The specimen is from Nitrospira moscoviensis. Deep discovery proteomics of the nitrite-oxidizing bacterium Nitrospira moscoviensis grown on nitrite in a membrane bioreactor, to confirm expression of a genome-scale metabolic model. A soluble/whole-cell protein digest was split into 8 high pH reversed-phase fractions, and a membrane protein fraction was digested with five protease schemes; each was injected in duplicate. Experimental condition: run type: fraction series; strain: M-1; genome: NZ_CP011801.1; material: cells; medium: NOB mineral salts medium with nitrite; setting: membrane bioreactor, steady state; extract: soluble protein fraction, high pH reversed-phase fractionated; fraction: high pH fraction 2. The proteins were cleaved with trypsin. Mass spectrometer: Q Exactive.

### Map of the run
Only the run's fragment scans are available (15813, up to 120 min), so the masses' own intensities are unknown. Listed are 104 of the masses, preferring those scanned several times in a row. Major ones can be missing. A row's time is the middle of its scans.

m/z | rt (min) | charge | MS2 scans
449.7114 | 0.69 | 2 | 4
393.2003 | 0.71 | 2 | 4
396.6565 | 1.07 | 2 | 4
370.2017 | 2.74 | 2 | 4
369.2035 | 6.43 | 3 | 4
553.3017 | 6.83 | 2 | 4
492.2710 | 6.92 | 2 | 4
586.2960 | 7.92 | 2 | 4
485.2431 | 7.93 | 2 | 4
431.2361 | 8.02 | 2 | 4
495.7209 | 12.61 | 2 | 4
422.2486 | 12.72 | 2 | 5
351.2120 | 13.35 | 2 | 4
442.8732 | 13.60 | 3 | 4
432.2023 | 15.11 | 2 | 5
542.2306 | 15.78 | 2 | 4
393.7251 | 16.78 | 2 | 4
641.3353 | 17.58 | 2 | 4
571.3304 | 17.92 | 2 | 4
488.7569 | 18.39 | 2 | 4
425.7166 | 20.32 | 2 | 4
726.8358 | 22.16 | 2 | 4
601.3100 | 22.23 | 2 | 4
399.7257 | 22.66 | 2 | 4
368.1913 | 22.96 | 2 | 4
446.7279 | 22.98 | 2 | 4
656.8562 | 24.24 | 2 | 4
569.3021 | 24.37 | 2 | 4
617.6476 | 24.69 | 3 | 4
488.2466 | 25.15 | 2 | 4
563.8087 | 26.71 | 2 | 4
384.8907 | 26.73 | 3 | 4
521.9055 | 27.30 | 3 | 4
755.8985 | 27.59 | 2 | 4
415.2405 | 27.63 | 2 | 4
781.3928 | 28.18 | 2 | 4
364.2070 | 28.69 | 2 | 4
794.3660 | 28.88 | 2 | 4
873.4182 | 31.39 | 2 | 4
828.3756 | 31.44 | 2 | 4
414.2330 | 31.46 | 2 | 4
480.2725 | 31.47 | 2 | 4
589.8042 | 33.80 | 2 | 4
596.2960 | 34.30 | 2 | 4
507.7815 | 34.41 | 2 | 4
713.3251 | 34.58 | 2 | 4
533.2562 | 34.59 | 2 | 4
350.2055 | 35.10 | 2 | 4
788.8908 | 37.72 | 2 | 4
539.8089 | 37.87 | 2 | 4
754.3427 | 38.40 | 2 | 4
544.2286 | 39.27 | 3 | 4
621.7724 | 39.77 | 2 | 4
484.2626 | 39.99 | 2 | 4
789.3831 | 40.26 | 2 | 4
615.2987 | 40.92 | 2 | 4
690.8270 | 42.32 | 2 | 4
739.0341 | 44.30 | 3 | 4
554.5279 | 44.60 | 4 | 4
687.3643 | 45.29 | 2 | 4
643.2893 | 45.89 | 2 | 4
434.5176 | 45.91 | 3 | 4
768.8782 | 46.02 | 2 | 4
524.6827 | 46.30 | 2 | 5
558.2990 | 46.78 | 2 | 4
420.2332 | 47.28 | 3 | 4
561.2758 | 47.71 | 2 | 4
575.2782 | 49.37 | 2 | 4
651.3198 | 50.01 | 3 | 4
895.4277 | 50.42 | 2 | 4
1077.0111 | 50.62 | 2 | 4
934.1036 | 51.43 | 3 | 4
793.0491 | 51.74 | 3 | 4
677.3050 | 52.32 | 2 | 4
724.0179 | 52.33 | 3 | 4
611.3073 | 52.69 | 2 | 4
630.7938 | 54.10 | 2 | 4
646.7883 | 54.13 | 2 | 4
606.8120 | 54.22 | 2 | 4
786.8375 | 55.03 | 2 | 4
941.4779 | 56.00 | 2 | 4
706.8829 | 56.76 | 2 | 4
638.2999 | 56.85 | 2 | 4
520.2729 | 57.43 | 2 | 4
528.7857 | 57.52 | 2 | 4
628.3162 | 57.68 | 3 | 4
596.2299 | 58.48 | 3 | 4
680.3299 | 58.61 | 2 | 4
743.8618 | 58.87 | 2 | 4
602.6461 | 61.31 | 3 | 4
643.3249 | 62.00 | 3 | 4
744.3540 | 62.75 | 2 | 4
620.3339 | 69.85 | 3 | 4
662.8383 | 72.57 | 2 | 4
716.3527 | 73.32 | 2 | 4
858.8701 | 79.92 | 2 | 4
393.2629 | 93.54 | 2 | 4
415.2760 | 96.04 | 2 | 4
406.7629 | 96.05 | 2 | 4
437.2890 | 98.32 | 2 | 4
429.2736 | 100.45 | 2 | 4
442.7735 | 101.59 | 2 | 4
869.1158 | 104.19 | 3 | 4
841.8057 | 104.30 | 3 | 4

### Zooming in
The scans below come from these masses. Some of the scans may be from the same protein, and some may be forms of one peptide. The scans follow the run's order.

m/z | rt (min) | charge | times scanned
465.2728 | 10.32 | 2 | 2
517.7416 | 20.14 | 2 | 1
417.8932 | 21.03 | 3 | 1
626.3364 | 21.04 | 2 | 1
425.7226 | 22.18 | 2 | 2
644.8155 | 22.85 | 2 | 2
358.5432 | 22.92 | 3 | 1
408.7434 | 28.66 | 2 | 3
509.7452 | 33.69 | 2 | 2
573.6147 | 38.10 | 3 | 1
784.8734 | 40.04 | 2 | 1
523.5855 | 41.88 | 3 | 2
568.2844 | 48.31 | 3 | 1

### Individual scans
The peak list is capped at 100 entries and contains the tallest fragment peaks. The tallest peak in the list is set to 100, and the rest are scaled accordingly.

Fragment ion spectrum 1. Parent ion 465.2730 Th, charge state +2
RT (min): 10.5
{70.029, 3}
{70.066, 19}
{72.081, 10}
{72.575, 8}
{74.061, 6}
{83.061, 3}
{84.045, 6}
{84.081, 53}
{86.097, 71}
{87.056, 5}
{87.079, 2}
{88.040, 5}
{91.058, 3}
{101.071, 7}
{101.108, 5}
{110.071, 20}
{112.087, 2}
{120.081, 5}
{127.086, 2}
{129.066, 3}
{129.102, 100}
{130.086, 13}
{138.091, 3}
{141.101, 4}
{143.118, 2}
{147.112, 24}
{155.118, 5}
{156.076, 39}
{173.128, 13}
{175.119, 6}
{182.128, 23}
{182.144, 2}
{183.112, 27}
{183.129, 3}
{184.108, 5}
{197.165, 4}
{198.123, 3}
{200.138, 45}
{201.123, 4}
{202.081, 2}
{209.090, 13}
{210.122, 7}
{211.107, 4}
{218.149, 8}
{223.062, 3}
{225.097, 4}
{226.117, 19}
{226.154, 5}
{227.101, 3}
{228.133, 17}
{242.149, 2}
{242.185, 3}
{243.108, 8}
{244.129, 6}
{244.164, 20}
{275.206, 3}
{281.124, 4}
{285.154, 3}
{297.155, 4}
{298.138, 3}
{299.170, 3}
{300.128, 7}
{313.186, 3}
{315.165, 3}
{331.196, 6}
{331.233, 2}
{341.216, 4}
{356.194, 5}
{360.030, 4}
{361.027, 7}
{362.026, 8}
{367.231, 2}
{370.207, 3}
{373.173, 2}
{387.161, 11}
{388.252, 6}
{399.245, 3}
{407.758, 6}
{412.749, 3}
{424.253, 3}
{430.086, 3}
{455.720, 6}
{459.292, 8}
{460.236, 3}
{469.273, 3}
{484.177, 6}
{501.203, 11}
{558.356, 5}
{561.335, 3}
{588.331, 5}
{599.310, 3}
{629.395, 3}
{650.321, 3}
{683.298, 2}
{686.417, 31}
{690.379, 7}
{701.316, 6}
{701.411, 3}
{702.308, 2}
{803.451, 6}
What it could be:
* DKGAVAGLAK | 99%
Interpreted peaks:
147.112,y1
218.149,y2
331.233,y3
388.252,y4
459.292,y5
558.356,y6
629.395,y7
686.417,y8
407.758,y9^2
244.129,b2
599.310,b7
129.102,y1-18
130.086,y1-17
200.138,y2-18
201.123,y2-17
399.245,y9-17^2
226.117,b2-18
227.101,b2-17
88.040,a1
228.133,internal GAV
242.149,internal AVA
299.170,internal GAVA
313.186,internal AGLA
341.216,internal VAGL
72.081,V immonium
84.081,K-17 immonium
86.097,L/I immonium
101.108,K immonium

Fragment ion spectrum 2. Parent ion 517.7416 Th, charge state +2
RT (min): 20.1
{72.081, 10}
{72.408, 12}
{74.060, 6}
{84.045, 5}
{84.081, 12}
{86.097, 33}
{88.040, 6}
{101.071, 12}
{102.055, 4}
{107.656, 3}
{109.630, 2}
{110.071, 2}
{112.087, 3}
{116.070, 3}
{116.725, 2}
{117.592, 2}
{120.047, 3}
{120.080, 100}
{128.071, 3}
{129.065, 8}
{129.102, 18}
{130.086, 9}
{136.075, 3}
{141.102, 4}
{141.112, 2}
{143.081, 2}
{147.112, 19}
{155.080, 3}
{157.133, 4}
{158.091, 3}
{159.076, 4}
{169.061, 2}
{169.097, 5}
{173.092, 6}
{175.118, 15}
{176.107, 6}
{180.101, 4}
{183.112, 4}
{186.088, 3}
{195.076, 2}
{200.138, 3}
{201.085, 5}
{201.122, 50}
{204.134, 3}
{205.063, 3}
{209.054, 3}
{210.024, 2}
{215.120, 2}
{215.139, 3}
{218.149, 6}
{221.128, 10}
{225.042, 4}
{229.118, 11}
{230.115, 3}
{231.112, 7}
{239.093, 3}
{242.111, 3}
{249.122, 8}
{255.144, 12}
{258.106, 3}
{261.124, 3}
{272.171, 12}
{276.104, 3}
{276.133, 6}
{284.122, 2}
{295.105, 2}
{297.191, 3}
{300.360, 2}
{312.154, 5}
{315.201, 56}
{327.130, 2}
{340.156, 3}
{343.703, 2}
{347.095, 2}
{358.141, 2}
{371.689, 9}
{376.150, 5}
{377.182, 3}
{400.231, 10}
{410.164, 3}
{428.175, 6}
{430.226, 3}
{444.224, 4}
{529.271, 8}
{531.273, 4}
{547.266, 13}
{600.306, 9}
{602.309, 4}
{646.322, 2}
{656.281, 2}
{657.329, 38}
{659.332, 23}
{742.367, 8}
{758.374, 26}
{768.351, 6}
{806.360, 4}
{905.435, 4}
What it could be:
* DLM(+15.99)GATDPAK | 99%
Interpreted peaks:
147.112,y1
218.149,y2
315.201,y3
430.226,y4
531.273,y5
602.309,y6
659.332,y7
806.360,y8
229.118,b2
376.150,b3
129.102,y1-18
130.086,y1-17
200.138,y2-18
297.191,y3-18
742.367,y8-64
312.154,b3-64
358.141,b3-18
656.281,b7-64
88.040,a1
201.122,a2
284.122,internal DPA
74.060,T immonium
84.081,K-17 immonium
86.097,L/I immonium
Probable co-eluting peptide: GAFTGAEQPR (2+), giving b2 129.065, y1 175.118, y2 272.171, b3 276.133, b4 377.182, y4 529.271, y5 600.306, y6 657.329, y7 758.374

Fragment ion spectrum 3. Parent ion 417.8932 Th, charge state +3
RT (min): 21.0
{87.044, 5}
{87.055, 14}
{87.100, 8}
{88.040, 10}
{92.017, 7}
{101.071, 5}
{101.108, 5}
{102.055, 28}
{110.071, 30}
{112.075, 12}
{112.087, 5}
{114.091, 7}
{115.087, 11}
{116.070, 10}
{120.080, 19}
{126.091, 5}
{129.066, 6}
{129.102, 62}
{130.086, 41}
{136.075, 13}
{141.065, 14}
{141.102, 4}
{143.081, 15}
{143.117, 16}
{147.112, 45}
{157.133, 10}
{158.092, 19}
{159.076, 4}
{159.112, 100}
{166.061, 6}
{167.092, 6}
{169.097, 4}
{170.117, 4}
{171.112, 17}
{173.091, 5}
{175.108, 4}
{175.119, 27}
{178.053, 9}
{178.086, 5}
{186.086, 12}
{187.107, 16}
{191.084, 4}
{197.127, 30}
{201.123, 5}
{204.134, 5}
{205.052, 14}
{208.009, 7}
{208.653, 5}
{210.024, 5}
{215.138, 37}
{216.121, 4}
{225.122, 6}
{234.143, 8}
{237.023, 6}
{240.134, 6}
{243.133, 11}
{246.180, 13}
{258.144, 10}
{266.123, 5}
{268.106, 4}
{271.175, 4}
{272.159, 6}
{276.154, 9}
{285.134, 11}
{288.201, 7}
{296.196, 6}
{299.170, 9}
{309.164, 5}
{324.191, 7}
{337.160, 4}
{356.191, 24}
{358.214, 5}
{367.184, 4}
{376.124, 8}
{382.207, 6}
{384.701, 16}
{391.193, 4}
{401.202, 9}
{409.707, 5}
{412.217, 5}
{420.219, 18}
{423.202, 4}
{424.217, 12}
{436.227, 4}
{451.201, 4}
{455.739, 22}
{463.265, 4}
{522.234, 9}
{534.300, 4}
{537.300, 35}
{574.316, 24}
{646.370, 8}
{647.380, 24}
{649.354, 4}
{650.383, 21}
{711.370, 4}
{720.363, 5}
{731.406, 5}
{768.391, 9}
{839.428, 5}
What it could be:
* ELVAAGHGGALEK | 99%
Interpreted peaks:
147.112,y1
276.154,y2
574.316,y6
711.370,y7
356.191,y7^2
768.391,y8
384.701,y8^2
839.428,y9
420.219,y9^2
455.739,y10^2
243.133,b2
129.102,y1-18
130.086,y1-17
258.144,y2-18
225.122,b2-18
324.191,b3-18
102.055,a1
215.138,a2
412.217,precursor-17^3
186.086,internal GGA
266.123,internal AGH
299.170,internal VAAG
337.160,internal AAGH
101.108,K immonium
110.071,H immonium

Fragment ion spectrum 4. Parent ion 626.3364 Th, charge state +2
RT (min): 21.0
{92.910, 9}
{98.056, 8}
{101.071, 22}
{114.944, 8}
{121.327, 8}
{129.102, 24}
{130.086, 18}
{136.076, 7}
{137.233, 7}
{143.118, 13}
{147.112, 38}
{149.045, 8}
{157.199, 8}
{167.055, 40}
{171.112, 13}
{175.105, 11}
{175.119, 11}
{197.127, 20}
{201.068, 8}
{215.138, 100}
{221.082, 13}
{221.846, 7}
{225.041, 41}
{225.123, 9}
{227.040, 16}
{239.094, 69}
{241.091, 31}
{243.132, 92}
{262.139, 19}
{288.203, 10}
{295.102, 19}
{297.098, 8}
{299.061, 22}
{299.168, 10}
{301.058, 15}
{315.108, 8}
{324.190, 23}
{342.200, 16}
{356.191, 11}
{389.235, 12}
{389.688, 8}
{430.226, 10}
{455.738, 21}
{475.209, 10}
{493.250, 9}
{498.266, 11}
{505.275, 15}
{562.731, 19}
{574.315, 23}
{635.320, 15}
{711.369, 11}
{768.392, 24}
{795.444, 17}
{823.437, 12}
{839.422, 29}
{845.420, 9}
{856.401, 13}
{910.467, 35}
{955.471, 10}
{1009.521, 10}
The same neutral mass as scan 3, in a different charge state and at about the same time. Shared peaks include that scan's b2, y1, y6, y7, y7^2, y8, y9 and y10^2.
What it could be:
* ELVAAGHGGALEK | 99%
Interpreted peaks:
147.112,y1
389.235,y3
574.315,y6
711.369,y7
356.191,y7^2
768.392,y8
839.422,y9
910.467,y10
455.738,y10^2
505.275,y11^2
243.132,b2
342.200,b3
129.102,y1-18
130.086,y1-17
225.123,b2-18
324.190,b3-18
845.420,b10-18
215.138,a2
143.118,internal VA-28
171.112,internal VA
299.168,internal VAAG

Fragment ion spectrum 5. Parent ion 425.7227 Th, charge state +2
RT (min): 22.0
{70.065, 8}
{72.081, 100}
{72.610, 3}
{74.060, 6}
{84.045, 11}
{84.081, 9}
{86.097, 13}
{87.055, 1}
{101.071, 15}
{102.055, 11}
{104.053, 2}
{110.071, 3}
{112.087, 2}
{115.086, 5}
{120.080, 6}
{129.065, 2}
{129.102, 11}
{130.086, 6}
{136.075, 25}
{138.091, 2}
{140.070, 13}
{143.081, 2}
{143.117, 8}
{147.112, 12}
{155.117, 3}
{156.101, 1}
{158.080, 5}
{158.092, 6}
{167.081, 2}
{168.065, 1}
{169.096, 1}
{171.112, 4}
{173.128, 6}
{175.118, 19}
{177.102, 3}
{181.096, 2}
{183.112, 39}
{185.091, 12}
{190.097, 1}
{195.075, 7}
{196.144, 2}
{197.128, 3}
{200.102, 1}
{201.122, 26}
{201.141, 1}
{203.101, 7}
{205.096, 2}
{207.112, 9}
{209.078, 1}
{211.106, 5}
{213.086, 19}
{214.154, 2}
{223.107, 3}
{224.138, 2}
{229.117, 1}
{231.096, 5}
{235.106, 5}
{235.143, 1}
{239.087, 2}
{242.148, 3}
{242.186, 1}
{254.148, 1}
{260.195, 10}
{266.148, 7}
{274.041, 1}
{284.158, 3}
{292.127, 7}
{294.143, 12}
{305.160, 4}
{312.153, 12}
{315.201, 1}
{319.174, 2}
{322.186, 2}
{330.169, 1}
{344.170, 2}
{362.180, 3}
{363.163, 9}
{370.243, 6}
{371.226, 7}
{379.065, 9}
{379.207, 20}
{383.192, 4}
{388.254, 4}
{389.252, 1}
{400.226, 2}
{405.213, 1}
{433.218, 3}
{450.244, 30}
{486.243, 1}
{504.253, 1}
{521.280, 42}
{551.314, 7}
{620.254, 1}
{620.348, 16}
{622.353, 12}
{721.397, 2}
What it could be:
* ETVAAGFR | 99%
Interpreted peaks:
175.118,y1
322.186,y2
379.207,y3
450.244,y4
521.280,y5
620.348,y6
721.397,y7
231.096,b2
158.092,y1-17
305.160,y2-17
362.180,y3-17
433.218,y4-17
504.253,y5-17
213.086,b2-18
312.153,b3-18
383.192,b4-18
102.055,a1
203.101,a2
101.071,internal AG-28
115.086,internal AA-28
129.065,internal AG
143.081,internal AA
143.117,internal VA-28
171.112,internal VA
173.128,internal TV-28
177.102,internal GF-28
183.112,internal TV-18
200.102,internal AAG
201.122,internal TV
205.096,internal GF
242.148,internal VAA
72.081,V immonium
74.060,T immonium
84.045,E-18 immonium
112.087,R-17 immonium
120.080,F immonium

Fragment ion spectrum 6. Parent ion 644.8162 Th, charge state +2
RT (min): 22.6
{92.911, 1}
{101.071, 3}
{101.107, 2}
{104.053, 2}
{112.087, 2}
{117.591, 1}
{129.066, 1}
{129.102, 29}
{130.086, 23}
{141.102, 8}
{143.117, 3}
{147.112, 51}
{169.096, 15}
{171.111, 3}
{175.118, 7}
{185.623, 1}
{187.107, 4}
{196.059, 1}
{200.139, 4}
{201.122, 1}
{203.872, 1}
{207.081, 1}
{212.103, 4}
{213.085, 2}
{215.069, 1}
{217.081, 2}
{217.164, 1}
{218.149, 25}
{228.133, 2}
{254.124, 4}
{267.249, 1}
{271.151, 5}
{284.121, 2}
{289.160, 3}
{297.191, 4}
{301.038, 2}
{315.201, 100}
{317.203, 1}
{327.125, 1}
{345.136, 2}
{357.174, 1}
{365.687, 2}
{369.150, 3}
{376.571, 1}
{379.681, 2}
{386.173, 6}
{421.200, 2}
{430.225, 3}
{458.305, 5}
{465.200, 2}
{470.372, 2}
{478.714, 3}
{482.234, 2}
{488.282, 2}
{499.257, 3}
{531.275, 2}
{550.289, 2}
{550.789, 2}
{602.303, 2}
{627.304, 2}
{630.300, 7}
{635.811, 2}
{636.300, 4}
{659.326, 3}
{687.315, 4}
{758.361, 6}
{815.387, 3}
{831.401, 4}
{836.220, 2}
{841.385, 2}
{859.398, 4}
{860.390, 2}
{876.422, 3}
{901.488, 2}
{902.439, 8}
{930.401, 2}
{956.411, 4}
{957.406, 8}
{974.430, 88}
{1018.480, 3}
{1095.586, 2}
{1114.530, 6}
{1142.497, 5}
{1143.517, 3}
Compared with scan 2, this peptide measures about 254.15 Da heavier. The peaks in common include that scan's y1, y2, y3, y4, y5, y6 and y7. Shifted by that mass: scan 2's b3 to 630.300 (b5 here).
What it could be:
* NRDLMGATDPAK | 99%
Interpreted peaks:
147.112,y1
218.149,y2
315.201,y3
430.225,y4
531.275,y5
602.303,y6
659.326,y7
1018.480,y10
271.151,b2
386.173,b3
499.257,b4
630.300,b5
687.315,b6
758.361,b7
379.681,b7^2
859.398,b8
974.430,b9
129.102,y1-18
130.086,y1-17
200.139,y2-18
201.122,y2-17
297.191,y3-18
254.124,b2-17
369.150,b3-17
482.234,b4-17
841.385,b8-18
421.200,b8-18^2
956.411,b9-18
957.406,b9-17
478.714,b9-18^2
635.811,precursor-18^2
636.300,precursor-17^2
101.071,internal GA-28
129.066,internal GA
141.102,internal PA-28
169.096,internal PA
213.085,internal DP
217.081,internal TD
284.121,internal DPA
345.136,internal GATD
101.107,K immonium
104.053,M immonium
112.087,R-17 immonium

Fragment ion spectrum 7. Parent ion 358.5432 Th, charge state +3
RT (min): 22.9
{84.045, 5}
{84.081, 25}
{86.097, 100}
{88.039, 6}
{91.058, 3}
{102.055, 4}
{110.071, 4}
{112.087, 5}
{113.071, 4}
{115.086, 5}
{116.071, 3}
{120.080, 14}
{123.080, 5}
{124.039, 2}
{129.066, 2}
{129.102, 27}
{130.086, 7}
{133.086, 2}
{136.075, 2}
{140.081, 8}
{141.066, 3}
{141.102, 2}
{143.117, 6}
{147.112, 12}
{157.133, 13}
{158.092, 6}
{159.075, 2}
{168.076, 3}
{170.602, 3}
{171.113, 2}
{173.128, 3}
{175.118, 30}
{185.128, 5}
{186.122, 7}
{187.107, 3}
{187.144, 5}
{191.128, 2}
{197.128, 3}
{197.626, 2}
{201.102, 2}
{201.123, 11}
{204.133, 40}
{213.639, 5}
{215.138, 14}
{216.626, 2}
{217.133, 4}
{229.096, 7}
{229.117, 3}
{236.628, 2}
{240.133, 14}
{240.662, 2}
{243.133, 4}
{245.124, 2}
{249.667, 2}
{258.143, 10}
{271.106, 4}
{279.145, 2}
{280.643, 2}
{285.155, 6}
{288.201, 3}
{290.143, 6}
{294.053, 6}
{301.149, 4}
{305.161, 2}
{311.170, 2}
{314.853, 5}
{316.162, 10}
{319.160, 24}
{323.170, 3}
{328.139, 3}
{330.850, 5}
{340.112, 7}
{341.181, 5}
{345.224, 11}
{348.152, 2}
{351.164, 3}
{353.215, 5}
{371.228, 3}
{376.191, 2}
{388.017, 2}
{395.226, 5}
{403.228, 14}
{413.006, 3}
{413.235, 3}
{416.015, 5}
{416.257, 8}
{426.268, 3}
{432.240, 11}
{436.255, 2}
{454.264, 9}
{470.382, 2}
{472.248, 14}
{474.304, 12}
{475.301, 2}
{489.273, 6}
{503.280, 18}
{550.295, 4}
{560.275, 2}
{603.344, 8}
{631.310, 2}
What it could be:
* EKTLVALDGK | 99%
Interpreted peaks:
147.112,y1
204.133,y2
319.160,y3
432.240,y4
216.626,y4^2
503.280,y5
258.143,b2
129.102,y1-18
130.086,y1-17
186.122,y2-18
187.107,y2-17
301.149,y3-18
240.133,b2-18
341.181,b3-18
454.264,b4-18
102.055,a1
84.045,E-18 immonium
84.081,K-17 immonium
86.097,L/I immonium
88.039,D immonium

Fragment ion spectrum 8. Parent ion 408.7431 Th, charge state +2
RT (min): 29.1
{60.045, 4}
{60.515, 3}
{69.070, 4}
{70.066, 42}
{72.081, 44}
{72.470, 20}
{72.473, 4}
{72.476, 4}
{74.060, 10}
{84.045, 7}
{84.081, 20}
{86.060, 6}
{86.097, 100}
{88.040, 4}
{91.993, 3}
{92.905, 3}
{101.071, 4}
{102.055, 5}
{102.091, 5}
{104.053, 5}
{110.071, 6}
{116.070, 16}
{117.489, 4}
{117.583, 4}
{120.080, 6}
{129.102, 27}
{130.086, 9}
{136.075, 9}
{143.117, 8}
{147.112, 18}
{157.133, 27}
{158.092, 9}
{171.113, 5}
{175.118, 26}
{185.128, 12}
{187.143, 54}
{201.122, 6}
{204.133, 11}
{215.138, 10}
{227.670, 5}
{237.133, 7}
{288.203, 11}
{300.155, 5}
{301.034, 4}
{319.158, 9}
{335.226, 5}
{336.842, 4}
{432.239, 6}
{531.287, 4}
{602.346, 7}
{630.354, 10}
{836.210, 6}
Relative to scan 7, this peptide measures about 257.14 Da lighter. The peaks in common include that scan's y1, y2, y3 and y4.
What it could be:
* TLVALDGK | 99%
Interpreted peaks:
147.112,y1
204.133,y2
319.158,y3
432.239,y4
602.346,y6
215.138,b2
129.102,y1-18
130.086,y1-17
74.060,a1
187.143,a2
143.117,internal VA-28
157.133,internal AL-28
171.113,internal VA
185.128,internal AL
300.155,internal ALD
72.081,V immonium
84.081,K-17 immonium
86.097,L/I immonium
88.040,D immonium

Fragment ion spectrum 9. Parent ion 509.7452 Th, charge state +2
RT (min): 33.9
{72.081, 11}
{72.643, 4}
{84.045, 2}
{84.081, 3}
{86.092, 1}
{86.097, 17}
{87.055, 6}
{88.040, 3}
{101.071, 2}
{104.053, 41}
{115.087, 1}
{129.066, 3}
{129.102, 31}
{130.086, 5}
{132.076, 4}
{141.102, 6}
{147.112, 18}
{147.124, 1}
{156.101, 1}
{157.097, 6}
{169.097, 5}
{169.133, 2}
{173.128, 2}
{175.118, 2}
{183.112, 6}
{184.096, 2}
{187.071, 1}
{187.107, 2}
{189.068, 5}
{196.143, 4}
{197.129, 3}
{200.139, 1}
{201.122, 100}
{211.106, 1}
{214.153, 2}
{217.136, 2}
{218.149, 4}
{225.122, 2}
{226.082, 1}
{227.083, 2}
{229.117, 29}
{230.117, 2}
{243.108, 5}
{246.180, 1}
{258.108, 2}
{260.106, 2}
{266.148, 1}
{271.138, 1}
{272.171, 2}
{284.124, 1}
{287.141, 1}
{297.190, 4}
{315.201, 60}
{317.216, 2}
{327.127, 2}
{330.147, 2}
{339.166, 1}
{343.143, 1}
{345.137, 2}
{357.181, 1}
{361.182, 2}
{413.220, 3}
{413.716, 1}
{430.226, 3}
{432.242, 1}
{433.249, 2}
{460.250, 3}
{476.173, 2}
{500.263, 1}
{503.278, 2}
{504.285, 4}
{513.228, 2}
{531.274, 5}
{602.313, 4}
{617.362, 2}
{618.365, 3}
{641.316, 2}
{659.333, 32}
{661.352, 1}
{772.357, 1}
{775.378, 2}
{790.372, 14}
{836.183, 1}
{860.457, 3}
Compared with scan 2, the neutral mass is about 15.99 Da lighter. Recurring here: that scan's b2, y1, y2, y3, y4, y5, y6 and y7. Moved by the same mass: that scan's y8 to 790.372.
What it could be:
* DLMGATDPAK | 99%
Interpreted peaks:
147.112,y1
218.149,y2
315.201,y3
430.226,y4
531.274,y5
602.313,y6
659.333,y7
790.372,y8
229.117,b2
129.102,y1-18
130.086,y1-17
200.139,y2-18
297.190,y3-18
641.316,y7-18
772.357,y8-18
211.106,b2-18
88.040,a1
201.122,a2
101.071,internal GA-28
129.066,internal GA
141.102,internal PA-28
169.097,internal PA
189.068,internal MG
260.106,internal MGA
284.124,internal DPA
345.137,internal GATD
84.081,K-17 immonium
86.097,L/I immonium
104.053,M immonium

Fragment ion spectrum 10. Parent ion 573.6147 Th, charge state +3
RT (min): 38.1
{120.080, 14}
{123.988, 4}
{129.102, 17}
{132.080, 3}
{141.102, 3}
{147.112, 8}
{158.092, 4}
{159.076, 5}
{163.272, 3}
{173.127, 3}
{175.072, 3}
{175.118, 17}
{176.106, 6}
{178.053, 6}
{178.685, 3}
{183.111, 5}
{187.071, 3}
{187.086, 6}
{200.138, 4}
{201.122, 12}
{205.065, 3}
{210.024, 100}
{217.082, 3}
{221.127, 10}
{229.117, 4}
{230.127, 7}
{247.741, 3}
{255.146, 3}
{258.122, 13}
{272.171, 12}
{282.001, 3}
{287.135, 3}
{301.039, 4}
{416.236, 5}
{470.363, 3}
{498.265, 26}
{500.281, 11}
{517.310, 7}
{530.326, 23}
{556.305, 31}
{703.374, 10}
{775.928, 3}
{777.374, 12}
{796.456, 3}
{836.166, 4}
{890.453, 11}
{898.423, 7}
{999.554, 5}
What it could be:
* DLM(+15.99)GATDPAKADAGTIR | 90%
Interpreted peaks:
175.118,y1
517.310,y5
703.374,y7
416.236,y8^2
999.554,y10
500.281,y10^2
229.117,b2
158.092,y1-17
201.122,a2

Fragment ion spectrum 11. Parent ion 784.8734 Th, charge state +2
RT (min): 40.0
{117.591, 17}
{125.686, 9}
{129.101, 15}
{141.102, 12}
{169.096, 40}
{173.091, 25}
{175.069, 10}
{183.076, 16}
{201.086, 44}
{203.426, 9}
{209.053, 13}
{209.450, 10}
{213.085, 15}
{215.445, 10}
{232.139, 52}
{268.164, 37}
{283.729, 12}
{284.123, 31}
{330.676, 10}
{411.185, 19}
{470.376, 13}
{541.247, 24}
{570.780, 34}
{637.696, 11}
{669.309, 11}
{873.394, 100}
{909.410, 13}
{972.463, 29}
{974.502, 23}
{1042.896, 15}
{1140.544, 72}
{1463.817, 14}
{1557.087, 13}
What it could be:
* EAIDPAVGFQGHN(+0.98)GR | 98%
Interpreted peaks:
232.139,y2
541.247,y5
669.309,y6
873.394,y8
972.463,y9
1140.544,y11
570.780,y11^2
201.086,b2
183.076,b2-18
411.185,b4-18
173.091,a2
141.102,internal PA-28
169.096,internal PA
213.085,internal DP
268.164,internal PAV
284.123,internal DPA

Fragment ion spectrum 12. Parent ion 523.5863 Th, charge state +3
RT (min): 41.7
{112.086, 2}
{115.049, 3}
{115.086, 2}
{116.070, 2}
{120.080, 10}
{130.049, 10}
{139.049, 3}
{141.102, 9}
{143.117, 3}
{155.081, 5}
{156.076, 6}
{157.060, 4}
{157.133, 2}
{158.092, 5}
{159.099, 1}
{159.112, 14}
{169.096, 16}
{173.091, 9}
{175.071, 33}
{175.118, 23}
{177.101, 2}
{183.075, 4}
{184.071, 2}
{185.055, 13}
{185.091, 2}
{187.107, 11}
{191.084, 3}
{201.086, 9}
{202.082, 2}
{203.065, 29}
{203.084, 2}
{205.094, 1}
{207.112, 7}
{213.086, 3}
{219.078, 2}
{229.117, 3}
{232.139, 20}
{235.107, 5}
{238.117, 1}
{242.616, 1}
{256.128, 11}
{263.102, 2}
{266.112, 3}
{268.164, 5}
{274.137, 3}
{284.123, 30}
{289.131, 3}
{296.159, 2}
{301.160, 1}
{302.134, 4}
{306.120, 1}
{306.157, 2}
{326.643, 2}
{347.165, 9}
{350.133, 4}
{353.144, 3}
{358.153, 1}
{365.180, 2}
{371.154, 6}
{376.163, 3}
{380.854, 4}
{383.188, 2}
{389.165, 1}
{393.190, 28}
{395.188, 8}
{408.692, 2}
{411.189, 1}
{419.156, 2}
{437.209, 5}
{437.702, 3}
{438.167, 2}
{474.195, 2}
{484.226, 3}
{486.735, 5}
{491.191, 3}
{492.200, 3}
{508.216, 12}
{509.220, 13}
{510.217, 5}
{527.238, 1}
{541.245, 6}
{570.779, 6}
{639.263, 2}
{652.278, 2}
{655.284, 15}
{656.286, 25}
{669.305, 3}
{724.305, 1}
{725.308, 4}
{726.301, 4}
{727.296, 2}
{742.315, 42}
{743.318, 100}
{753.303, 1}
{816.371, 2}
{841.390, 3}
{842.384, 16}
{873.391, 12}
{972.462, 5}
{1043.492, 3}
The same neutral mass as scan 11, in a different charge state, but 2 min later. The peaks in common include scan 11's b2, y2, y5, y6, y8, y9 and y11^2.
What it could be:
* EAIDPAVGFQGHN(+0.98)GR | 99%
Interpreted peaks:
175.118,y1
232.139,y2
347.165,y3
484.226,y4
242.616,y4^2
541.245,y5
669.305,y6
816.371,y7
408.692,y7^2
873.391,y8
972.462,y9
486.735,y9^2
1043.492,y10
570.779,y11^2
201.086,b2
158.092,y1-17
652.278,y6-17
326.643,y6-17^2
183.075,b2-18
296.159,b3-18
411.189,b4-18
173.091,a2
112.086,R-17 immonium
120.080,F immonium

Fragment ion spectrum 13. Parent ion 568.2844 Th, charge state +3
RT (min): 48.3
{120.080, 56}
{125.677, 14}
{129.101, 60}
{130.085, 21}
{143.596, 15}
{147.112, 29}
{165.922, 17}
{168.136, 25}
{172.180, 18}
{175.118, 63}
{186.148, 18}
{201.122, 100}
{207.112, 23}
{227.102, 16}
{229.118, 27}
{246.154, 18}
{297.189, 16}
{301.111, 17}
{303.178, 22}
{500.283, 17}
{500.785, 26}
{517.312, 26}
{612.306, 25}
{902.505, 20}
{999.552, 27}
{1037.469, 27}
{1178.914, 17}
Against scan 10, this peptide measures about 15.99 Da lighter. Recurring here: that scan's b2, y1, y5, y10 and y10^2.
What it could be:
* DLMGATDPAKADAGTIR | 90%
Interpreted peaks:
175.118,y1
517.312,y5
902.505,y9
999.552,y10
500.283,y10^2
229.118,b2
201.122,a2
297.189,internal PAK

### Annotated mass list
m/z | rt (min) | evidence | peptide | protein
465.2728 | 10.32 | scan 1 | DKGAVAGLAK | sucC
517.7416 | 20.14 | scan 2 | DLM(+15.99)GATDPAK | ndk
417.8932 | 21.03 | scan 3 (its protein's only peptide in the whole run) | ELVAAGHGGALEK | cmk (rests on one peptide)
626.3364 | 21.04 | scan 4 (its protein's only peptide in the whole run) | ELVAAGHGGALEK | cmk (rests on one peptide)
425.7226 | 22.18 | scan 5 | ETVAAGFR | sucC
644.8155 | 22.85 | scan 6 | NRDLMGATDPAK | ndk
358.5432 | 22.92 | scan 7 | EKTLVALDGK | sucC
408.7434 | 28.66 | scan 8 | TLVALDGK | sucC
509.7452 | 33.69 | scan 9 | DLMGATDPAK | ndk
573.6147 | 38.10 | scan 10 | DLM(+15.99)GATDPAKADAGTIR | ndk
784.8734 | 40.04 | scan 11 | EAIDPAVGFQGHN(+0.98)GR | sucC
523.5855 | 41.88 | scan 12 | EAIDPAVGFQGHN(+0.98)GR | sucC
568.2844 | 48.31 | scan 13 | DLMGATDPAKADAGTIR | ndk

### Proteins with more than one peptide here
- Scans 1, 5, 7, 8, 11 and 12: 5 peptides of Succinate--CoA ligase [ADP-forming] subunit beta (sucC, A0A0K2G945). These scans cover residues 65-74, 147-161, 209-218 and 299-306 of its 392 residues.
- Scans 2, 6, 9, 10 and 13: 3 peptides of Nucleoside diphosphate kinase (ndk, A0A0K2GCA5). These scans cover residues 85-103 of its 139 residues.